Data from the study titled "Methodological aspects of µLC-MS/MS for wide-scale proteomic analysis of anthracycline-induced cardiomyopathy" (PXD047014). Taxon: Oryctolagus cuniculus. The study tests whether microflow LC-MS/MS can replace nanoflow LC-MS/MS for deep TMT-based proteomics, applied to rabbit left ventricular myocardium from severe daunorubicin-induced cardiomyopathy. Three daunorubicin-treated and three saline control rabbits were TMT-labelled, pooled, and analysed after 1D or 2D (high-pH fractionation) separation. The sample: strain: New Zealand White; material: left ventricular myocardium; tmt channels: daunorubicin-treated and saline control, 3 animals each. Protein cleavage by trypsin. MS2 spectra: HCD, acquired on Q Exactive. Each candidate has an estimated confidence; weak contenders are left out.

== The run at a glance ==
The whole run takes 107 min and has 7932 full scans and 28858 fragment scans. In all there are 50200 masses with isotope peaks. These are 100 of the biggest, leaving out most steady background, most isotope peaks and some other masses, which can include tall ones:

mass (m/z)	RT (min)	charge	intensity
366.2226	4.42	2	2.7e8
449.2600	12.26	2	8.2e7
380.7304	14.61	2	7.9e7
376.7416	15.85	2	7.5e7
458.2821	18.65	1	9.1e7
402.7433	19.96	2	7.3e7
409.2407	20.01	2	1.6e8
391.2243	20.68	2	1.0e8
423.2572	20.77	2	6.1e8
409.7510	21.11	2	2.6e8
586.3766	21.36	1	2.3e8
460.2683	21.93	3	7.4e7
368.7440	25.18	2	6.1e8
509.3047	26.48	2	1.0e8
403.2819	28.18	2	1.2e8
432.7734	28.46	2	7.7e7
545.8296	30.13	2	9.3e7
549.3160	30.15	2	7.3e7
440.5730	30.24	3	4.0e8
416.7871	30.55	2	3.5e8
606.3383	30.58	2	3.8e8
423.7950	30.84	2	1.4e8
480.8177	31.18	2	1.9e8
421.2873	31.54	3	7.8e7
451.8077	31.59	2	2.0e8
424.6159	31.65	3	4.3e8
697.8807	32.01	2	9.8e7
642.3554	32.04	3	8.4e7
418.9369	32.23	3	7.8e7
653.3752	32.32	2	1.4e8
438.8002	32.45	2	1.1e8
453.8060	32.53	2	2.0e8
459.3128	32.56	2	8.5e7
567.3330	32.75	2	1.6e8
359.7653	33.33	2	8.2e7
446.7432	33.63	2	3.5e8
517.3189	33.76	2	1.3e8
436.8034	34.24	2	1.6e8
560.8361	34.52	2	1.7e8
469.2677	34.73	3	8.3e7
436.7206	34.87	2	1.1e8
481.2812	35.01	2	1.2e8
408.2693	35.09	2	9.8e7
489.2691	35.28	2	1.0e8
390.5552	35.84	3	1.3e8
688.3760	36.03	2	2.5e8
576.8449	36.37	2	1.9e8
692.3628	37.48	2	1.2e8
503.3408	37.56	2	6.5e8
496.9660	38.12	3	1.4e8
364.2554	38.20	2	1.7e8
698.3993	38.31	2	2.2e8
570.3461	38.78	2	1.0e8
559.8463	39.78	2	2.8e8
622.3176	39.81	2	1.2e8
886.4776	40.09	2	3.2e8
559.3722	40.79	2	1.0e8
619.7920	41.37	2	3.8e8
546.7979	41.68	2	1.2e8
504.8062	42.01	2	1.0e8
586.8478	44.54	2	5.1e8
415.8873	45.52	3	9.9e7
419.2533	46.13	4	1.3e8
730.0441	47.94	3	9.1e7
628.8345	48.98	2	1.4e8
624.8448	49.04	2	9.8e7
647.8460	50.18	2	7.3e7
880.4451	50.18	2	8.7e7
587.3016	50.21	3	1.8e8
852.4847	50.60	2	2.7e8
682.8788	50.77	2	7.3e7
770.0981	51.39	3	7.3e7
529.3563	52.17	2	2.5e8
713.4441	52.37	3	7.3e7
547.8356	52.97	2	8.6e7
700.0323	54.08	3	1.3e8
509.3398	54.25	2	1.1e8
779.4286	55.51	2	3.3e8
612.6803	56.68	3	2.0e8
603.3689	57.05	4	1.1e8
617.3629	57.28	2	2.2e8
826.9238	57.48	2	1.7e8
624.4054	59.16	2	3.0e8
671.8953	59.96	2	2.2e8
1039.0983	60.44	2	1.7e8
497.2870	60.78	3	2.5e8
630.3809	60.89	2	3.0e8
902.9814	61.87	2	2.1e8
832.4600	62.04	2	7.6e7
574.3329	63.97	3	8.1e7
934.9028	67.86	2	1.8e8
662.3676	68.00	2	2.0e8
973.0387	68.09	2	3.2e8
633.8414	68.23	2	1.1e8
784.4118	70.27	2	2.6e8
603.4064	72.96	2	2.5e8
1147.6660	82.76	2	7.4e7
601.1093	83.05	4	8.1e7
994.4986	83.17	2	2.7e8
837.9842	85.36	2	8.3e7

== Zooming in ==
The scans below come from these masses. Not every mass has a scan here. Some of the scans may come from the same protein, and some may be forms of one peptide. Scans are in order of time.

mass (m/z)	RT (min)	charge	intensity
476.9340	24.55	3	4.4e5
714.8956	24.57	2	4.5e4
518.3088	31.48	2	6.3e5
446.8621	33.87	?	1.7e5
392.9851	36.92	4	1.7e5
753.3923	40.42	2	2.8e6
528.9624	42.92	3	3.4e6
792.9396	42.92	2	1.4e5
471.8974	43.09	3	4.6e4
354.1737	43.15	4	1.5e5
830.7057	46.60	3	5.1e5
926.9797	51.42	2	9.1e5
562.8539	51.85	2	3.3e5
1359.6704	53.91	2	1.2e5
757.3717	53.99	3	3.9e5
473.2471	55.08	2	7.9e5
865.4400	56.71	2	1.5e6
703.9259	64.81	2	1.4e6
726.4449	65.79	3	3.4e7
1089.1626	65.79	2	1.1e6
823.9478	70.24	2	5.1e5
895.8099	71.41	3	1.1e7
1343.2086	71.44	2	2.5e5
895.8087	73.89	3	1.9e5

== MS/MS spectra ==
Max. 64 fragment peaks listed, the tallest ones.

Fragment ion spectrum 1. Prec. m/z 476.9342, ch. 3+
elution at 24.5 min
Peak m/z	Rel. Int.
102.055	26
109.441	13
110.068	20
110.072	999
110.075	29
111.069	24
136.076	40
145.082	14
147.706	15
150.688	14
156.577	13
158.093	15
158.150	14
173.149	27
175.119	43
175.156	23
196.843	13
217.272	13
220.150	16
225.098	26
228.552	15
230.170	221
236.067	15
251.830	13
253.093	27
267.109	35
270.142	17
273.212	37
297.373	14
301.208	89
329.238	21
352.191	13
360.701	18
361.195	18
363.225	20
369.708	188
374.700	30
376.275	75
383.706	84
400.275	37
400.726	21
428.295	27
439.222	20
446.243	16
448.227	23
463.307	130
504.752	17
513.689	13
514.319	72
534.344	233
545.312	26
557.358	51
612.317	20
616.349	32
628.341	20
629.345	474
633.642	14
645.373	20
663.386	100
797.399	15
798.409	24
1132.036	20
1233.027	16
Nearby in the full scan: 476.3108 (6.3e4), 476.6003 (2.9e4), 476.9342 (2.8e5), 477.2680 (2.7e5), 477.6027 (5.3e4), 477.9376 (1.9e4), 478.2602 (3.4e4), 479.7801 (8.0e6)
Top candidate: [+229.1629]-AVNDHEASK[+229.1629]
Estimated confidence: firm, 99%
Close rivals: none close
Fragment assignments: 102.055 = immonium E | 110.072 = immonium H | 225.098 = DH-CO internal | 230.170 = tag ion | 253.093 = DH internal | 267.109 = HE internal | 273.212 = a1 | 301.208 = b1 | 374.700 = b5-H2O++ | 376.275 = y1 | 383.706 = b5++ | 400.275 = b2 | 400.726 = y5++ | 439.222 = b6-H2O++ | 448.227 = b6++ | 463.307 = y2 | 514.319 = b3 | 534.344 = y3 | 612.317 = b4-NH3 | 629.345 = b4 | 645.373 = y4-H2O | 663.386 = y4

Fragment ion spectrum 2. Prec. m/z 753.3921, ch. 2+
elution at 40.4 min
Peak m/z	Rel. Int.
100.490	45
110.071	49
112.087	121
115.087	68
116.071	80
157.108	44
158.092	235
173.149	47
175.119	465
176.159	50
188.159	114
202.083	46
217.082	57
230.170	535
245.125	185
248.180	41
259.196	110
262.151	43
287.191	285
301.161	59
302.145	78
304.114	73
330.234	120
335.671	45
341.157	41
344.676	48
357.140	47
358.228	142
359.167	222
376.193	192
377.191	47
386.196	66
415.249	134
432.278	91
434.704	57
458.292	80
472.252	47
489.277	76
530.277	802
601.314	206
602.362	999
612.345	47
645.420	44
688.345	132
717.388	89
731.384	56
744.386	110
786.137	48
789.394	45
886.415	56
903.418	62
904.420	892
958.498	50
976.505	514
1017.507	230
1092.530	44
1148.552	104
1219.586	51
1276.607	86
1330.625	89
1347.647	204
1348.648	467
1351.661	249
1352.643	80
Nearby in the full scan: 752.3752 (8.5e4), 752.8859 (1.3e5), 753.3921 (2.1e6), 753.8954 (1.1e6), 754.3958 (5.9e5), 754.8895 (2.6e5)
Top candidate: [+229.1629]-GAGDASTDLIGGSR
Estimated confidence: firm, 99%
Close rivals: none close
Fragment assignments: 112.087 = immonium R-NH3 | 157.108 = y1-H2O | 158.092 = y1-NH3 | 175.119 = y1 | 202.083 = GGS internal | 217.082 = TD internal | 230.170 = tag ion | 245.125 = y2-NH3 | 259.196 = a1 | 262.151 = y2 | 287.191 = b1 | 301.161 = y3-H2O | 302.145 = y3-NH3 | 304.114 = STD internal | 330.234 = a2 | 358.228 = b2 | 359.167 = y4-NH3 | 376.193 = y4 | 415.249 = b3 | 472.252 = y5-NH3 | 489.277 = y5 | 530.277 = b4 | 601.314 = b5 | 602.362 = y6 | 688.345 = b6 | 717.388 = y7 | 744.386 = p-H2O++ | 789.394 = b7 | 886.415 = b8-H2O | 904.420 = b8 | 958.498 = y10-H2O | 976.505 = y10 | 1017.507 = b9 | 1148.552 = y12 | 1219.586 = y13

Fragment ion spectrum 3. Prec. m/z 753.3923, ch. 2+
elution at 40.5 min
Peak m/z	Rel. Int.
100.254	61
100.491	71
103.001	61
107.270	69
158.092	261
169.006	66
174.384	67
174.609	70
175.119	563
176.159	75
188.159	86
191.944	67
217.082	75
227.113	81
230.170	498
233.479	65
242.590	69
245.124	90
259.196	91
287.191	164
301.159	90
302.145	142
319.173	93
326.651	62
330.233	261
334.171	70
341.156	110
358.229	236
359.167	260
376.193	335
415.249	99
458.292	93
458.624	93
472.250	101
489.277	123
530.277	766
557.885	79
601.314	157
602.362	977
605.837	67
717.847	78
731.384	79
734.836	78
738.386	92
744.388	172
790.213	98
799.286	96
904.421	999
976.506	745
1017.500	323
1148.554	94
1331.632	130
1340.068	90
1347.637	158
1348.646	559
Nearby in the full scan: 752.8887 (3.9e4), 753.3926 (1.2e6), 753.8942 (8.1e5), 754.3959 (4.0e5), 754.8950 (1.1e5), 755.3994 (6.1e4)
Same precursor as scan 2 and at about the same time. The peaks in common include that scan's b8, b9, y1, y4, y5, y6, y10 and y12.
Top candidate: [+229.1629]-GAGDASTDLIGGSR
Estimated confidence: firm, 99%
Close rivals: none close
Fragment assignments: 158.092 = y1-NH3 | 175.119 = y1 | 217.082 = TD internal | 230.170 = tag ion | 245.124 = y2-NH3 | 259.196 = a1 | 287.191 = b1 | 301.159 = y3-H2O | 302.145 = y3-NH3 | 319.173 = y3 | 330.233 = a2 | 358.229 = b2 | 359.167 = y4-NH3 | 376.193 = y4 | 415.249 = b3 | 472.250 = y5-NH3 | 489.277 = y5 | 530.277 = b4 | 601.314 = b5 | 602.362 = y6 | 744.388 = p-H2O++ | 904.421 = b8 | 976.506 = y10 | 1017.500 = b9 | 1148.554 = y12

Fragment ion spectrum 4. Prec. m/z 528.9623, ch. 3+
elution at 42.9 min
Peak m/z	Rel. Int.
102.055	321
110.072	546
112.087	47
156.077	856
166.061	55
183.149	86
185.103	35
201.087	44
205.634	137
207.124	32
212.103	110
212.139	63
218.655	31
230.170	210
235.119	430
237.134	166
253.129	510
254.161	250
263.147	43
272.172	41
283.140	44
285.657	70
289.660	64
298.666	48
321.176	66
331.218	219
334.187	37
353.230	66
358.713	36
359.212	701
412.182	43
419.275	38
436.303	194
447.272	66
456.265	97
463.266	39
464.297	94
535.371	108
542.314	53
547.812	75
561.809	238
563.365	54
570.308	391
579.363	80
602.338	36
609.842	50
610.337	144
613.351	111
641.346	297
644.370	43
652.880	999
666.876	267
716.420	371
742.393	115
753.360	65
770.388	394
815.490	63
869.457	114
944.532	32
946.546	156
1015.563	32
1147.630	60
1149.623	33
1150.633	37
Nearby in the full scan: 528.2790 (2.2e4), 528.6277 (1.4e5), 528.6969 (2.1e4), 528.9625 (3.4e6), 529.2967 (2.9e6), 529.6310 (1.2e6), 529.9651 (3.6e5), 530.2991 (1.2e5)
Top candidate: [+229.1629]-EPNAEVPRPIPH
Estimated confidence: firm, 99%
Close rivals: none close
Fragment assignments: 102.055 = immonium E | 110.072 = immonium H | 112.087 = immonium R-NH3 | 156.077 = y1 | 201.087 = AE internal | 212.103 = PN internal | 230.170 = tag ion | 235.119 = y2-H2O | 253.129 = y2 | 254.161 = PR internal | 283.140 = PNA internal | 331.218 = a1 | 353.230 = VPR internal | 358.713 = y6++ | 359.212 = b1 | 412.182 = PNAE internal | 456.265 = b2 | 463.266 = y4 | 464.297 = PRPI internal | 542.314 = a3 | 561.809 = b8++ | 570.308 = b3 | 602.338 = y5-NH3 | 610.337 = b9++ | 613.351 = a4 | 641.346 = b4 | 666.876 = b10++ | 716.420 = y6 | 742.393 = a5 | 753.360 = b5-NH3 | 770.388 = b5 | 815.490 = y7 | 869.457 = b6 | 944.532 = y8 | 1015.563 = y9

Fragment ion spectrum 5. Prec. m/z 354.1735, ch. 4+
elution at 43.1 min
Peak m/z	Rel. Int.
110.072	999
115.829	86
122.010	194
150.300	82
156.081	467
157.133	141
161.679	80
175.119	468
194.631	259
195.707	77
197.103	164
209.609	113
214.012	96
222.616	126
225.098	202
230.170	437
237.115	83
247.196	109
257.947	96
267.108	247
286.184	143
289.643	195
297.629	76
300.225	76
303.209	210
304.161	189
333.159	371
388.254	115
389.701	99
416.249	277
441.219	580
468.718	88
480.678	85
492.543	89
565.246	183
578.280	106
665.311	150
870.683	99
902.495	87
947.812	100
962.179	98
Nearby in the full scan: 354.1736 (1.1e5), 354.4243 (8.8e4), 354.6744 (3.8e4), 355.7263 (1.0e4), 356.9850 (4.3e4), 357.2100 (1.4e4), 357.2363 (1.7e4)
Top candidate: [+229.1629]-WC[+45.9877]ALSHHER
Estimated confidence: firm, 99%
Close rivals: none close
Fragment assignments: 110.072 = immonium H | 175.119 = y1 | 197.103 = SH-CO internal | 225.098 = SH internal | 230.170 = tag ion | 267.108 = HE internal | 289.643 = y4++ | 304.161 = y2 | 333.159 = y5++ | 388.254 = a1 | 389.701 = y6++ | 416.249 = b1 | 441.219 = y3 | 565.246 = b2 | 578.280 = y4 | 665.311 = y5

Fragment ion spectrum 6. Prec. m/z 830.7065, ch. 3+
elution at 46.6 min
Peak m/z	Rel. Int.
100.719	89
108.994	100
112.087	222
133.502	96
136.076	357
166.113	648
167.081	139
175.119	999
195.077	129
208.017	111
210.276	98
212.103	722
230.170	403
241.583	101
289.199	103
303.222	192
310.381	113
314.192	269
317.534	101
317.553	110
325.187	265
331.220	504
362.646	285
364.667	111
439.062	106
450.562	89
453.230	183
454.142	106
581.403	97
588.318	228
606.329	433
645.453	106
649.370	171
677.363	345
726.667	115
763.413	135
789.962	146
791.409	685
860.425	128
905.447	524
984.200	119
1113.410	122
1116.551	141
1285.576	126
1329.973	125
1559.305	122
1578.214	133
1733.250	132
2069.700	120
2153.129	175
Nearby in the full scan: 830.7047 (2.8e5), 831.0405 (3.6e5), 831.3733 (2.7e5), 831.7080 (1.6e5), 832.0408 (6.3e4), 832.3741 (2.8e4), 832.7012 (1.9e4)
Top candidate: [+229.1629]-TTSSANNPNLMYQDEC[+45.9877]DRR
Estimated confidence: firm, 99%
Close rivals: none close
Fragment assignments: 112.087 = immonium R-NH3 | 136.076 = immonium Y | 166.113 = y2++ | 175.119 = y1 | 212.103 = NP internal | 230.170 = tag ion | 303.222 = a1 | 314.192 = y2-NH3 | 325.187 = PNL internal | 331.220 = b1 | 362.646 = y5++ | 588.318 = b4-H2O | 606.329 = b4 | 649.370 = a5 | 677.363 = b5 | 763.413 = a6 | 791.409 = b6 | 905.447 = b7 | 1113.410 = y8-NH3 | 1116.551 = b9

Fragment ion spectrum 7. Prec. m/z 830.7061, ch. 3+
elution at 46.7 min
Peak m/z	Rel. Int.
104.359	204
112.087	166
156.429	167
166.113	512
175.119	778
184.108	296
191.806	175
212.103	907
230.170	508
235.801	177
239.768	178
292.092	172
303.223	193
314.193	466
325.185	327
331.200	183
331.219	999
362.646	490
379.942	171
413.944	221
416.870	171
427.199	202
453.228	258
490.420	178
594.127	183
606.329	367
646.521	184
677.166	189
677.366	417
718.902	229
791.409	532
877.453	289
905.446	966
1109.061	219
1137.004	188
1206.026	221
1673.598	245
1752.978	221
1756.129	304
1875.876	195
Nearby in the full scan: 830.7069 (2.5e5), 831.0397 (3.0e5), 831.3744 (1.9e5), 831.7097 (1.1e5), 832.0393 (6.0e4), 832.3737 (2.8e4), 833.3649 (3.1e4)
The same precursor as scan 6 and at about the same time. Recurring here: that scan's b1, b4, b5, b6, b7, y1, y2++ and y5++.
Top candidate: [+229.1629]-TTSSANNPNLMYQDEC[+45.9877]DRR
Estimated confidence: good, 90%
Close rivals: none close
Fragment assignments: 112.087 = immonium R-NH3 | 166.113 = y2++ | 175.119 = y1 | 184.108 = NP-CO internal | 212.103 = NP internal | 230.170 = tag ion | 303.223 = a1 | 314.193 = y2-NH3 | 325.185 = PNL internal | 331.219 = b1 | 362.646 = y5++ | 606.329 = b4 | 677.366 = b5 | 791.409 = b6 | 877.453 = a7 | 905.446 = b7

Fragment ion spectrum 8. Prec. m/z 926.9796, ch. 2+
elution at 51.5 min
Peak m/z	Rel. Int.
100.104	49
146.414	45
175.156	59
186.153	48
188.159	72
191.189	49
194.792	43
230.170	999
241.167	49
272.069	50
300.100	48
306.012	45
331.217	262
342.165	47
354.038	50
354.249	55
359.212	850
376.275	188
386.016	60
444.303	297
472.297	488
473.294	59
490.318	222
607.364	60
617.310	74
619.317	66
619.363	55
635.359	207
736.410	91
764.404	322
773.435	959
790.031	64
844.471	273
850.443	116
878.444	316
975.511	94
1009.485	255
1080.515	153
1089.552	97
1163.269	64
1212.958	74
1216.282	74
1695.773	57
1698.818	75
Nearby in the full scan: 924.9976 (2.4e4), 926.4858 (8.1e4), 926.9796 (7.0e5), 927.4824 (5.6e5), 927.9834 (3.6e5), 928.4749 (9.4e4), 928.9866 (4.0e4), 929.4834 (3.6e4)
Top candidate: [+229.1629]-EIYENMAPGENK[+229.1629]
Estimated confidence: firm, 99%
Close rivals: none close
Fragment assignments: 230.170 = tag ion | 331.217 = a1 | 359.212 = b1 | 376.275 = y1 | 444.303 = a2 | 472.297 = b2 | 473.294 = y2-NH3 | 490.318 = y2 | 607.364 = a3 | 619.363 = y3 | 635.359 = b3 | 736.410 = a4 | 764.404 = b4 | 773.435 = y5 | 844.471 = y6 | 878.444 = b5 | 975.511 = y7 | 1009.485 = b6 | 1080.515 = b7 | 1089.552 = y8

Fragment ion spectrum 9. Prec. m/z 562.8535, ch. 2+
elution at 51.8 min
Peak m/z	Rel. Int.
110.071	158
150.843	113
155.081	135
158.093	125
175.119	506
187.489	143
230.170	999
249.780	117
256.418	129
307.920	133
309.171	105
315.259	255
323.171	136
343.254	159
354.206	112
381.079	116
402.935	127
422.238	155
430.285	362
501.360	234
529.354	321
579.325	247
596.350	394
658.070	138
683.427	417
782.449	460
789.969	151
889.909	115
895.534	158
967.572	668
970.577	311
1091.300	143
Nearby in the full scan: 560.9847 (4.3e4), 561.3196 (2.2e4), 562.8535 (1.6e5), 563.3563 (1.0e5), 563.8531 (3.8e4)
Top candidate: [+229.1629]-ISVPGPAVR
Estimated confidence: fair, 75%
Close rivals: none close
Fragment assignments: 155.081 = PG internal | 158.093 = y1-NH3 | 175.119 = y1 | 230.170 = tag ion | 315.259 = a1 | 323.171 = PGPA internal | 343.254 = b1 | 422.238 = PGPAV internal | 430.285 = b2 | 501.360 = a3 | 529.354 = b3 | 579.325 = y6-NH3 | 596.350 = y6 | 683.427 = b5 | 782.449 = y8

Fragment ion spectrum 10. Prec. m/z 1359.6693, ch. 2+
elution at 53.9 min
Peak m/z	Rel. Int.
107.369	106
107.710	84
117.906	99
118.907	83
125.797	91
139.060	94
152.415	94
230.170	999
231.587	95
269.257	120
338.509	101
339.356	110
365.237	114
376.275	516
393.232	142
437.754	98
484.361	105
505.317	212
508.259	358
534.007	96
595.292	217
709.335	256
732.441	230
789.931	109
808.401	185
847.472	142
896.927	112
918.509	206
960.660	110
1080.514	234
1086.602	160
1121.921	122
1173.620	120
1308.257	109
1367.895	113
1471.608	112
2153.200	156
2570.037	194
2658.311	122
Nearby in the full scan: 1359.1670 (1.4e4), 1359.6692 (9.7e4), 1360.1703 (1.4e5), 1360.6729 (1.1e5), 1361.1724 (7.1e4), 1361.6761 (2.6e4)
Top candidate: [+229.1629]-YDSNVSGQSSFGSSPAADNIEK[+229.1629]
Estimated confidence: firm, 99%
Close rivals: none close
Fragment assignments: 230.170 = tag ion | 365.237 = a1 | 376.275 = y1 | 393.232 = b1 | 505.317 = y2 | 508.259 = b2 | 595.292 = b3 | 709.335 = b4 | 732.441 = y4 | 808.401 = b5 | 847.472 = y5 | 918.509 = y6 | 1080.514 = b8 | 1086.602 = y8 | 1173.620 = y9

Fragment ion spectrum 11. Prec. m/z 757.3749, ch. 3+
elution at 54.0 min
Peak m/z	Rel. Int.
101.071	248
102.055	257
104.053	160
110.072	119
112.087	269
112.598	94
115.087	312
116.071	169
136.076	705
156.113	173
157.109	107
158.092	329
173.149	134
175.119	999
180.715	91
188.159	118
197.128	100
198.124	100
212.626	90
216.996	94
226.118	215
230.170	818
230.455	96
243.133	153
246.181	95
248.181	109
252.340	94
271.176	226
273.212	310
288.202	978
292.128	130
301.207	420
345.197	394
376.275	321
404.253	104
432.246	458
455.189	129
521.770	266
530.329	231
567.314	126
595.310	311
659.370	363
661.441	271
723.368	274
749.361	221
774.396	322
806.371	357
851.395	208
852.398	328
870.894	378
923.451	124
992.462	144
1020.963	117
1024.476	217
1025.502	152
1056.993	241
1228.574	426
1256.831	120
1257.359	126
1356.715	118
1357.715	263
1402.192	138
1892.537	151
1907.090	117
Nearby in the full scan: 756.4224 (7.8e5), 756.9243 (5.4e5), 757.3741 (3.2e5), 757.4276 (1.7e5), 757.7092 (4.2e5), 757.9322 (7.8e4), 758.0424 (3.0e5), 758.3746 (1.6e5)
Top candidate: [+229.1629]-AMYQYRPQNDDELELR
Estimated confidence: firm, 99%
Close rivals: none close
Fragment assignments: 101.071 = immonium Q | 102.055 = immonium E | 104.053 = immonium M | 112.087 = immonium R-NH3 | 136.076 = immonium Y | 157.109 = y1-H2O | 158.092 = y1-NH3 | 175.119 = y1 | 198.124 = PQ-CO internal | 226.118 = PQ internal | 230.170 = tag ion | 243.133 = EL internal | 271.176 = y2-NH3 | 273.212 = a1 | 288.202 = y2 | 292.128 = YQ internal | 301.207 = b1 | 404.253 = a2 | 432.246 = b2 | 455.189 = YQY internal | 521.770 = b6++ | 530.329 = y4 | 567.314 = a3 | 595.310 = b3 | 659.370 = y5 | 723.368 = b4 | 774.396 = y6 | 806.371 = b11++ | 870.894 = b12++ | 1025.502 = b6-NH3 | 1228.574 = y10

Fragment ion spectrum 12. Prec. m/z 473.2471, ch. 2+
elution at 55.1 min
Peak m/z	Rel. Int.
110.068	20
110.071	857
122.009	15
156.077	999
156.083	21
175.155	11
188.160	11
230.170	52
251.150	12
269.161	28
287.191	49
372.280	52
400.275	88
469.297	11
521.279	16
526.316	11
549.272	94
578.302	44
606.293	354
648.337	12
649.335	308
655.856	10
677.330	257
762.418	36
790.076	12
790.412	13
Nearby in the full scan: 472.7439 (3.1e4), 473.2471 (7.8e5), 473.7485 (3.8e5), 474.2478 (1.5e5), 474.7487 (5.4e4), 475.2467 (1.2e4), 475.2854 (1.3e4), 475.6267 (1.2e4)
Top candidate: [+229.1629]-GLC[+45.9877]GAIH
Estimated confidence: firm, 99%
Close rivals: none close
Fragment assignments: 110.071 = immonium H | 156.077 = y1 | 230.170 = tag ion | 251.150 = y2-H2O | 269.161 = y2 | 287.191 = b1 | 372.280 = a2 | 400.275 = b2 | 521.279 = a3 | 549.272 = b3 | 578.302 = a4 | 606.293 = b4 | 649.335 = a5 | 677.330 = b5 | 762.418 = a6 | 790.412 = b6

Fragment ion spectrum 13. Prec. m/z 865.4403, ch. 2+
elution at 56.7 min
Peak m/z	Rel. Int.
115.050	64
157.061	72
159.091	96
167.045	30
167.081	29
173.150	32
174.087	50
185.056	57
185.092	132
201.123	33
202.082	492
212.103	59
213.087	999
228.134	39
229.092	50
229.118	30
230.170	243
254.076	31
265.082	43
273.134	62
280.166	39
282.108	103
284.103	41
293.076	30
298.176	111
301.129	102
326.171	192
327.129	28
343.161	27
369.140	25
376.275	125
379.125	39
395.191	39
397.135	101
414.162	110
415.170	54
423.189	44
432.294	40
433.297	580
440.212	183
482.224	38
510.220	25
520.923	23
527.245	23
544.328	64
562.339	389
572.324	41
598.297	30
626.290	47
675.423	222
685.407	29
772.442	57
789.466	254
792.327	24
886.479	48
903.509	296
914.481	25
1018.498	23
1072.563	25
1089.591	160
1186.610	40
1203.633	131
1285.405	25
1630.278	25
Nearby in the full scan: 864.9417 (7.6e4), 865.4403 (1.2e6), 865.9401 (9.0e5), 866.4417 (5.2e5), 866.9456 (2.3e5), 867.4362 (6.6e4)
Top candidate: SNPDINWNNLEGK[+229.1629]
Estimated confidence: firm, 99%
Close rivals: none close
Fragment assignments: 159.091 = immonium W | 174.087 = a2 | 185.056 = b2-NH3 | 185.092 = PD-CO internal | 201.123 = DI-CO internal | 202.082 = b2 | 212.103 = NP internal | 213.087 = PD internal | 228.134 = IN internal | 229.092 = NN internal | 229.118 = DI internal | 230.170 = tag ion | 273.134 = NW-CO internal | 282.108 = b3-NH3 | 301.129 = NW internal | 326.171 = PDI internal | 327.129 = NPD internal | 343.161 = DIN internal | 376.275 = y1 | 397.135 = b4-NH3 | 414.162 = b4 | 415.170 = NWN internal | 433.297 = y2 | 440.212 = NPDI internal | 510.220 = b5-NH3 | 527.245 = b5 | 544.328 = y3-H2O | 562.339 = y3 | 626.290 = PDINW internal | 675.423 = y4 | 772.442 = y5-NH3 | 789.466 = y5 | 886.479 = y6-NH3 | 903.509 = y6 | 1072.563 = y7-NH3 | 1089.591 = y7 | 1186.610 = y8-NH3 | 1203.633 = y8

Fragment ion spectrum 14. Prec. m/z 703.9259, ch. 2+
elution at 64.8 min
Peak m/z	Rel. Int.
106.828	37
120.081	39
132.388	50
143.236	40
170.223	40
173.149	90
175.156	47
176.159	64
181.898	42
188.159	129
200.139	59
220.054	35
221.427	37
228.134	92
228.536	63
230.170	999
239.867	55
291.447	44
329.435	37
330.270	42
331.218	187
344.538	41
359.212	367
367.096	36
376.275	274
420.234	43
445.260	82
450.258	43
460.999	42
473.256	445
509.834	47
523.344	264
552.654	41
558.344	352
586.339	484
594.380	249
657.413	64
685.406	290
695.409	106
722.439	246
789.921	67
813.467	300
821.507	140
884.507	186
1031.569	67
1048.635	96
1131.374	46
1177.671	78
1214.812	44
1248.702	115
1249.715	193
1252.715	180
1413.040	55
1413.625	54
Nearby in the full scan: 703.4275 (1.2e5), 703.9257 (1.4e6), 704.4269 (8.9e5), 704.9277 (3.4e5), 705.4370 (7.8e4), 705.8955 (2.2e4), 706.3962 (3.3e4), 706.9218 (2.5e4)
Top candidate: [+229.1629]-ENLVQAFK[+229.1629]
Estimated confidence: firm, 99%
Close rivals: none close
Fragment assignments: 120.081 = immonium F | 200.139 = NL-CO internal | 228.134 = NL internal | 230.170 = tag ion | 331.218 = a1 | 359.212 = b1 | 376.275 = y1 | 445.260 = a2 | 473.256 = b2 | 523.344 = y2 | 558.344 = a3 | 586.339 = b3 | 594.380 = y3 | 657.413 = a4 | 685.406 = b4 | 695.409 = p-NH3++ | 722.439 = y4 | 813.467 = b5 | 821.507 = y5 | 884.507 = b6 | 1031.569 = b7 | 1048.635 = y7

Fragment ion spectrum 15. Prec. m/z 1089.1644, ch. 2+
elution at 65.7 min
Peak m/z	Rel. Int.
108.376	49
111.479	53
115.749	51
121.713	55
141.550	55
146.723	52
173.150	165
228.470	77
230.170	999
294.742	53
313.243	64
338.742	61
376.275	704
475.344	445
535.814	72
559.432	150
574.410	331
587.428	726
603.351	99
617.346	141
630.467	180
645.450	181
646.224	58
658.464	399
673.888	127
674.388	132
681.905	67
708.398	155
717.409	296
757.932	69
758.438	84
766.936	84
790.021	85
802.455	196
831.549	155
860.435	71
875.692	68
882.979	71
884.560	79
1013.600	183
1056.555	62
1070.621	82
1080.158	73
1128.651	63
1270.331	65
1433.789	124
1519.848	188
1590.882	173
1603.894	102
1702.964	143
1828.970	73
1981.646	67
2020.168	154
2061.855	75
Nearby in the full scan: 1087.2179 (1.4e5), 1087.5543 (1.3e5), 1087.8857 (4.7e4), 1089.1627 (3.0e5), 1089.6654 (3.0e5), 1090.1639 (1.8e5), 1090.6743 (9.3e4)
Top candidate: [+229.1629]-K[+229.1629]APEEGYLSVAVVK[+229.1629]
Estimated confidence: firm, 99%
Close rivals: none close
Fragment assignments: 230.170 = tag ion | 376.275 = y1 | 475.344 = y2 | 559.432 = a1 | 574.410 = y3 | 587.428 = b1 | 617.346 = b7++ | 630.467 = a2 | 645.450 = y4 | 658.464 = b2 | 673.888 = b8++ | 674.388 = b8++ isotope | 708.398 = b9-H2O++ | 717.409 = b9++ | 757.932 = b10-H2O++ | 758.438 = b10-H2O++ isotope | 766.936 = b10++ | 802.455 = b11++ | 831.549 = y6 | 884.560 = b4 | 1013.600 = b5 | 1070.621 = b6 | 1080.158 = p-H2O++ | 1433.789 = b9 | 1519.848 = y12 | 1590.882 = y13 | 1603.894 = b11 | 1702.964 = b12

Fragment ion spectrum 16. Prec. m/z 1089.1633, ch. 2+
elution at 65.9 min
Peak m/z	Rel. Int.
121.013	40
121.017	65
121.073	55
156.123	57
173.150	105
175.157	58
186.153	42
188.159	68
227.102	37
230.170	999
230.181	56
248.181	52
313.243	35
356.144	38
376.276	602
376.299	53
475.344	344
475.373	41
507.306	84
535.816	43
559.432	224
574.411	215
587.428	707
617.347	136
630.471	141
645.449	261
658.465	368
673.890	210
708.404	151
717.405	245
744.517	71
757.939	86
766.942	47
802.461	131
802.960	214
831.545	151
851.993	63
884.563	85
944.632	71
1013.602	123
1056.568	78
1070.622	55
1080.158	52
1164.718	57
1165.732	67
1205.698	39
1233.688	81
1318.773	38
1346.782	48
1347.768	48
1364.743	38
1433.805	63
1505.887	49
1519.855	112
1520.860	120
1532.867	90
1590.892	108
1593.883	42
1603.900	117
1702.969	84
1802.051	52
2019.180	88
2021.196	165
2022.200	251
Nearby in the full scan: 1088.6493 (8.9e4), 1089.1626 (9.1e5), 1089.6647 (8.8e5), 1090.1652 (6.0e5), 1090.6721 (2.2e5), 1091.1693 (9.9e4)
The same precursor as scan 15 and at about the same time. The peaks in common include scan 15's b12, y1, y2, y3, y4, y6, y12 and y13.
Top candidate: [+229.1629]-K[+229.1629]APEEGYLSVAVVK[+229.1629]
Estimated confidence: firm, 99%
Close rivals: none close
Fragment assignments: 227.102 = PE internal | 230.170 = tag ion | 356.144 = PEE internal | 376.276 = y1 | 475.344 = y2 | 559.432 = a1 | 574.411 = y3 | 587.428 = b1 | 617.347 = b7++ | 630.471 = a2 | 645.449 = y4 | 658.465 = b2 | 673.890 = b8++ | 708.404 = b9-H2O++ | 717.405 = b9++ | 744.517 = y5 | 757.939 = b10-H2O++ | 766.942 = b10++ | 802.461 = b11++ | 802.960 = b11++ isotope | 831.545 = y6 | 851.993 = b12++ | 884.563 = b4 | 944.632 = y7 | 1013.602 = b5 | 1070.622 = b6 | 1080.158 = p-H2O++ | 1164.718 = y9 | 1165.732 = y9 isotope | 1205.698 = a7 | 1233.688 = b7 | 1318.773 = a8 | 1346.782 = b8 | 1433.805 = b9 | 1519.855 = y12 | 1520.860 = y12 isotope | 1532.867 = b10 | 1590.892 = y13 | 1603.900 = b11 | 1702.969 = b12 | 1802.051 = b13

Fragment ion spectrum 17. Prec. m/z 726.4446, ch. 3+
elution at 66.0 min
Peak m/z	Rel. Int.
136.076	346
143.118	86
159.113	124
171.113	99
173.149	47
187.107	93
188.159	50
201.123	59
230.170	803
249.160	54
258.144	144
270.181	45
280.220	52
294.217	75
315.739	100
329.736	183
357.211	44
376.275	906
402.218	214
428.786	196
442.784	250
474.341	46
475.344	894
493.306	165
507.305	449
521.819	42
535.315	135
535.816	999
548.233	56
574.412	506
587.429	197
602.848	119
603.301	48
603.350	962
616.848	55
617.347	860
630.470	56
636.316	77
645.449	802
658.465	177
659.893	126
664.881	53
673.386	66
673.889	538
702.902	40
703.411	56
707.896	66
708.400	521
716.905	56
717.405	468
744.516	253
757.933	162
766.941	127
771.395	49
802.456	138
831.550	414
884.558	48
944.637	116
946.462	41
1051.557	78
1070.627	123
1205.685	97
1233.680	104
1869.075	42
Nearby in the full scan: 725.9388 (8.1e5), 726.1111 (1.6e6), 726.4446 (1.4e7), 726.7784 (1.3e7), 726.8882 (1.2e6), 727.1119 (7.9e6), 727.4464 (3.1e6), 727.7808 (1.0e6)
The same neutral mass as scan 16, in a different charge state and at about the same time. Recurring here: scan 16's b11++, y1, y2, y3, y4, y5, y6 and y7.
Top candidate: [+229.1629]-K[+229.1629]APEEGYLSVAVVK[+229.1629]
Estimated confidence: firm, 99%
Close rivals: none close
Fragment assignments: 136.076 = immonium Y | 143.118 = VA-CO internal | 159.113 = SV-CO internal | 171.113 = VA internal | 187.107 = SV internal | 201.123 = LS internal | 230.170 = tag ion | 258.144 = SVA internal | 270.181 = VAV internal | 294.217 = b1++ | 329.736 = b2++ | 357.211 = SVAV internal | 376.275 = y1 | 442.784 = b4++ | 475.344 = y2 | 507.305 = b5++ | 535.816 = b6++ | 574.412 = y3 | 587.429 = b1 | 617.347 = b7++ | 630.470 = a2 | 645.449 = y4 | 658.465 = b2 | 664.881 = b8-H2O++ | 673.889 = b8++ | 702.902 = y11-H2O++ | 708.400 = b9-H2O++ | 717.405 = b9++ | 744.516 = y5 | 757.933 = b10-H2O++ | 766.941 = b10++ | 802.456 = b11++ | 831.550 = y6 | 884.558 = b4 | 944.637 = y7 | 1070.627 = b6 | 1205.685 = a7 | 1233.680 = b7

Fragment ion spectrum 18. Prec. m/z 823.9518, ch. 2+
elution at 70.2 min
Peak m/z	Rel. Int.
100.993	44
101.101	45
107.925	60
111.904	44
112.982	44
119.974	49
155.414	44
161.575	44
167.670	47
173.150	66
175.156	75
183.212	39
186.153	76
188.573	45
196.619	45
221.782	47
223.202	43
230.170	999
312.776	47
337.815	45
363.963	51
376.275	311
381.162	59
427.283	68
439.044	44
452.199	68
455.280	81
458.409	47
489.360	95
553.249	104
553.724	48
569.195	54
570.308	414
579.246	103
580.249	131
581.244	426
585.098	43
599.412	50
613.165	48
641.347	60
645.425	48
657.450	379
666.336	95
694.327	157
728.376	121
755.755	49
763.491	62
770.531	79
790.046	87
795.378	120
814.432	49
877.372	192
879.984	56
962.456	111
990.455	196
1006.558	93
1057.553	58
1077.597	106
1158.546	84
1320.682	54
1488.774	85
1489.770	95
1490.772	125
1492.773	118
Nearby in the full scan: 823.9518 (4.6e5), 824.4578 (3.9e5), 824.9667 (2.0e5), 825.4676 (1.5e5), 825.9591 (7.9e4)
Top candidate: [+229.1629]-PQDASC[+45.9877]LPALK[+229.1629]
Estimated confidence: firm, 99%
Close rivals: none close
Fragment assignments: 230.170 = tag ion | 376.275 = y1 | 427.283 = a2 | 455.280 = b2 | 489.360 = y2 | 570.308 = b3 | 641.347 = b4 | 657.450 = y4 | 728.376 = b5 | 770.531 = y5 | 877.372 = b6 | 962.456 = a7 | 990.455 = b7 | 1006.558 = y7 | 1077.597 = y8 | 1158.546 = b9 | 1320.682 = y10

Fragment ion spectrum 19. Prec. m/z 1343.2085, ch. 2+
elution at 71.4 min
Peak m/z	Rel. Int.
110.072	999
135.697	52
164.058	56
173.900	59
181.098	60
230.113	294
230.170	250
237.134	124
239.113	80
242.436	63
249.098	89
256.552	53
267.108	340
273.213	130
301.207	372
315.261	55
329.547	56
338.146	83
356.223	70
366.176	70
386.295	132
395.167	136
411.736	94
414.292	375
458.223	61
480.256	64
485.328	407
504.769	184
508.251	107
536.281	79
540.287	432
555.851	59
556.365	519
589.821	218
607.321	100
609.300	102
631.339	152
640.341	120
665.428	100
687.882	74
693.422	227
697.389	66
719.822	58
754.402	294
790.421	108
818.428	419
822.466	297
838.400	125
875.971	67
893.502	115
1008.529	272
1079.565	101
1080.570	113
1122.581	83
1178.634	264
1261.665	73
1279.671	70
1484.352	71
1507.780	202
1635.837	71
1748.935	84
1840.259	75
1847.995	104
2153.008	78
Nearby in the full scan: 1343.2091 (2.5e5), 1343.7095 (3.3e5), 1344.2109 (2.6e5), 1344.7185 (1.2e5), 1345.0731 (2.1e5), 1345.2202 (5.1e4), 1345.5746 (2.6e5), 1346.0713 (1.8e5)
Top candidate: [+229.1629]-AIAAHEADAVTLDAGLVHEAGLTPN
Estimated confidence: firm, 99%
Close rivals: none close
Fragment assignments: 110.072 = immonium H | 230.113 = y2 | 230.170 = tag ion | 237.134 = VH internal | 239.113 = HE-CO internal | 249.098 = HE-H2O internal | 267.108 = HE internal | 273.213 = a1 | 301.207 = b1 | 338.146 = AHE internal | 366.176 = VHE internal | 386.295 = a2 | 395.167 = HEAG internal | 414.292 = b2 | 485.328 = b3 | 556.365 = b4 | 665.428 = a5 | 687.882 = b12-H2O++ | 693.422 = b5 | 754.402 = b13++ | 818.428 = b15++ | 822.466 = b6 | 838.400 = y8 | 893.502 = b7 | 1008.529 = b8 | 1079.565 = b9 | 1080.570 = b9 isotope | 1178.634 = b10 | 1261.665 = b11-H2O | 1279.671 = b11 | 1507.780 = b13 | 1635.837 = b15 | 1748.935 = b16 | 1847.995 = b17

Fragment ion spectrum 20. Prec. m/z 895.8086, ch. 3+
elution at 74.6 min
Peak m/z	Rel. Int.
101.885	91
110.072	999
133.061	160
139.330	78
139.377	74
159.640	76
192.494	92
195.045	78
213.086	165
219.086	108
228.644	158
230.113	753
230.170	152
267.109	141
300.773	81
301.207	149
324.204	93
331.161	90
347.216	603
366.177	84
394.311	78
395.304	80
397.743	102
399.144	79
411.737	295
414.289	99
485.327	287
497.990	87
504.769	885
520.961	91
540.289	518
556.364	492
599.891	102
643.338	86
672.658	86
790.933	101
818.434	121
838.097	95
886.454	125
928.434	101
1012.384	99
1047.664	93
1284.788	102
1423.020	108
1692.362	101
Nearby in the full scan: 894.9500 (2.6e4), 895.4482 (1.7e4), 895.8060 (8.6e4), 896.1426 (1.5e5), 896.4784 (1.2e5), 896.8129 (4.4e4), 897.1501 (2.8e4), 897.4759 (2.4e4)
Same neutral mass as scan 19, in a different charge state, but 3 min later. Recurring here: that scan's b1, b2, b3, b4, b15++ and y2.
Top candidate: [+229.1629]-AIAAHEADAVTLDAGLVHEAGLTPN
Estimated confidence: firm, 99%
Close rivals: none close
Fragment assignments: 110.072 = immonium H | 133.061 = y1 | 213.086 = y2-NH3 | 230.113 = y2 | 230.170 = tag ion | 267.109 = HE internal | 301.207 = b1 | 331.161 = y3 | 347.216 = b5++ | 366.177 = VHE internal | 411.737 = b6++ | 414.289 = b2 | 485.327 = b3 | 504.769 = b8++ | 540.289 = b9++ | 556.364 = b4 | 818.434 = b15++

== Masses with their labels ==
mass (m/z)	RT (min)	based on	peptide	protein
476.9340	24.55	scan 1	[+229.1629]-AVNDHEASK[+229.1629]	TF
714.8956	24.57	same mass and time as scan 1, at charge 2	[+229.1629]-AVNDHEASK[+229.1629]	TF
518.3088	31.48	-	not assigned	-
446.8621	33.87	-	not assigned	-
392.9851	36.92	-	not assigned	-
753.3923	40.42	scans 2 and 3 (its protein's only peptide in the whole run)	[+229.1629]-GAGDASTDLIGGSR	SLC16A1 (rests on one peptide)
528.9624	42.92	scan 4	[+229.1629]-EPNAEVPRPIPH	OCIAD1
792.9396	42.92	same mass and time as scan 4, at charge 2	[+229.1629]-EPNAEVPRPIPH	OCIAD1
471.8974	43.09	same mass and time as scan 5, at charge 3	[+229.1629]-WC[+45.9877]ALSHHER	TF
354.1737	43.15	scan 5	[+229.1629]-WC[+45.9877]ALSHHER	TF
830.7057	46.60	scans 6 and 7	[+229.1629]-TTSSANNPNLMYQDEC[+45.9877]DRR	DDX17
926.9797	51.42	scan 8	[+229.1629]-EIYENMAPGENK[+229.1629]	PSMD2
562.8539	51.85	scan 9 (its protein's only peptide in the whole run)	[+229.1629]-ISVPGPAVR (uncertain)	SUGCT, if the peptide is right (rests on one peptide)
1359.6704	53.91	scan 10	[+229.1629]-YDSNVSGQSSFGSSPAADNIEK[+229.1629]	OCIAD1
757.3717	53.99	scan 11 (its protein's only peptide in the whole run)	[+229.1629]-AMYQYRPQNDDELELR	SORBS3 (rests on one peptide)
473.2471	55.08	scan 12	[+229.1629]-GLC[+45.9877]GAIH	ATP5F1C
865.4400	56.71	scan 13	SNPDINWNNLEGK[+229.1629]	TF
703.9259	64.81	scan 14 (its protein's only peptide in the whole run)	[+229.1629]-ENLVQAFK[+229.1629]	DMAC2L (rests on one peptide)
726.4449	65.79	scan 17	[+229.1629]-K[+229.1629]APEEGYLSVAVVK[+229.1629]	TF
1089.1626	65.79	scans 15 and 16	[+229.1629]-K[+229.1629]APEEGYLSVAVVK[+229.1629]	TF
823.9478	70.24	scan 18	[+229.1629]-PQDASC[+45.9877]LPALK[+229.1629]	PITRM1
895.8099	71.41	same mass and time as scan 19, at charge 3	[+229.1629]-AIAAHEADAVTLDAGLVHEAGLTPN	TF
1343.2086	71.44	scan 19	[+229.1629]-AIAAHEADAVTLDAGLVHEAGLTPN	TF
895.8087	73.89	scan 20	[+229.1629]-AIAAHEADAVTLDAGLVHEAGLTPN	TF

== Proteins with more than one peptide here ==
- Scans 1, 5, 13, 15, 16, 17, 19 and 20: 5 peptides of Serotransferrin (TF, P19134). These scans cover residues 29-37, 70-94, 363-371, 438-451 and 453-465 of its 695 residues.
- Scans 4 and 10: 2 peptides of OCIA domain-containing protein 1 (OCIAD1, A0A5F9C9K7). These scans cover residues 47-58 and 172-193 of its 285 residues.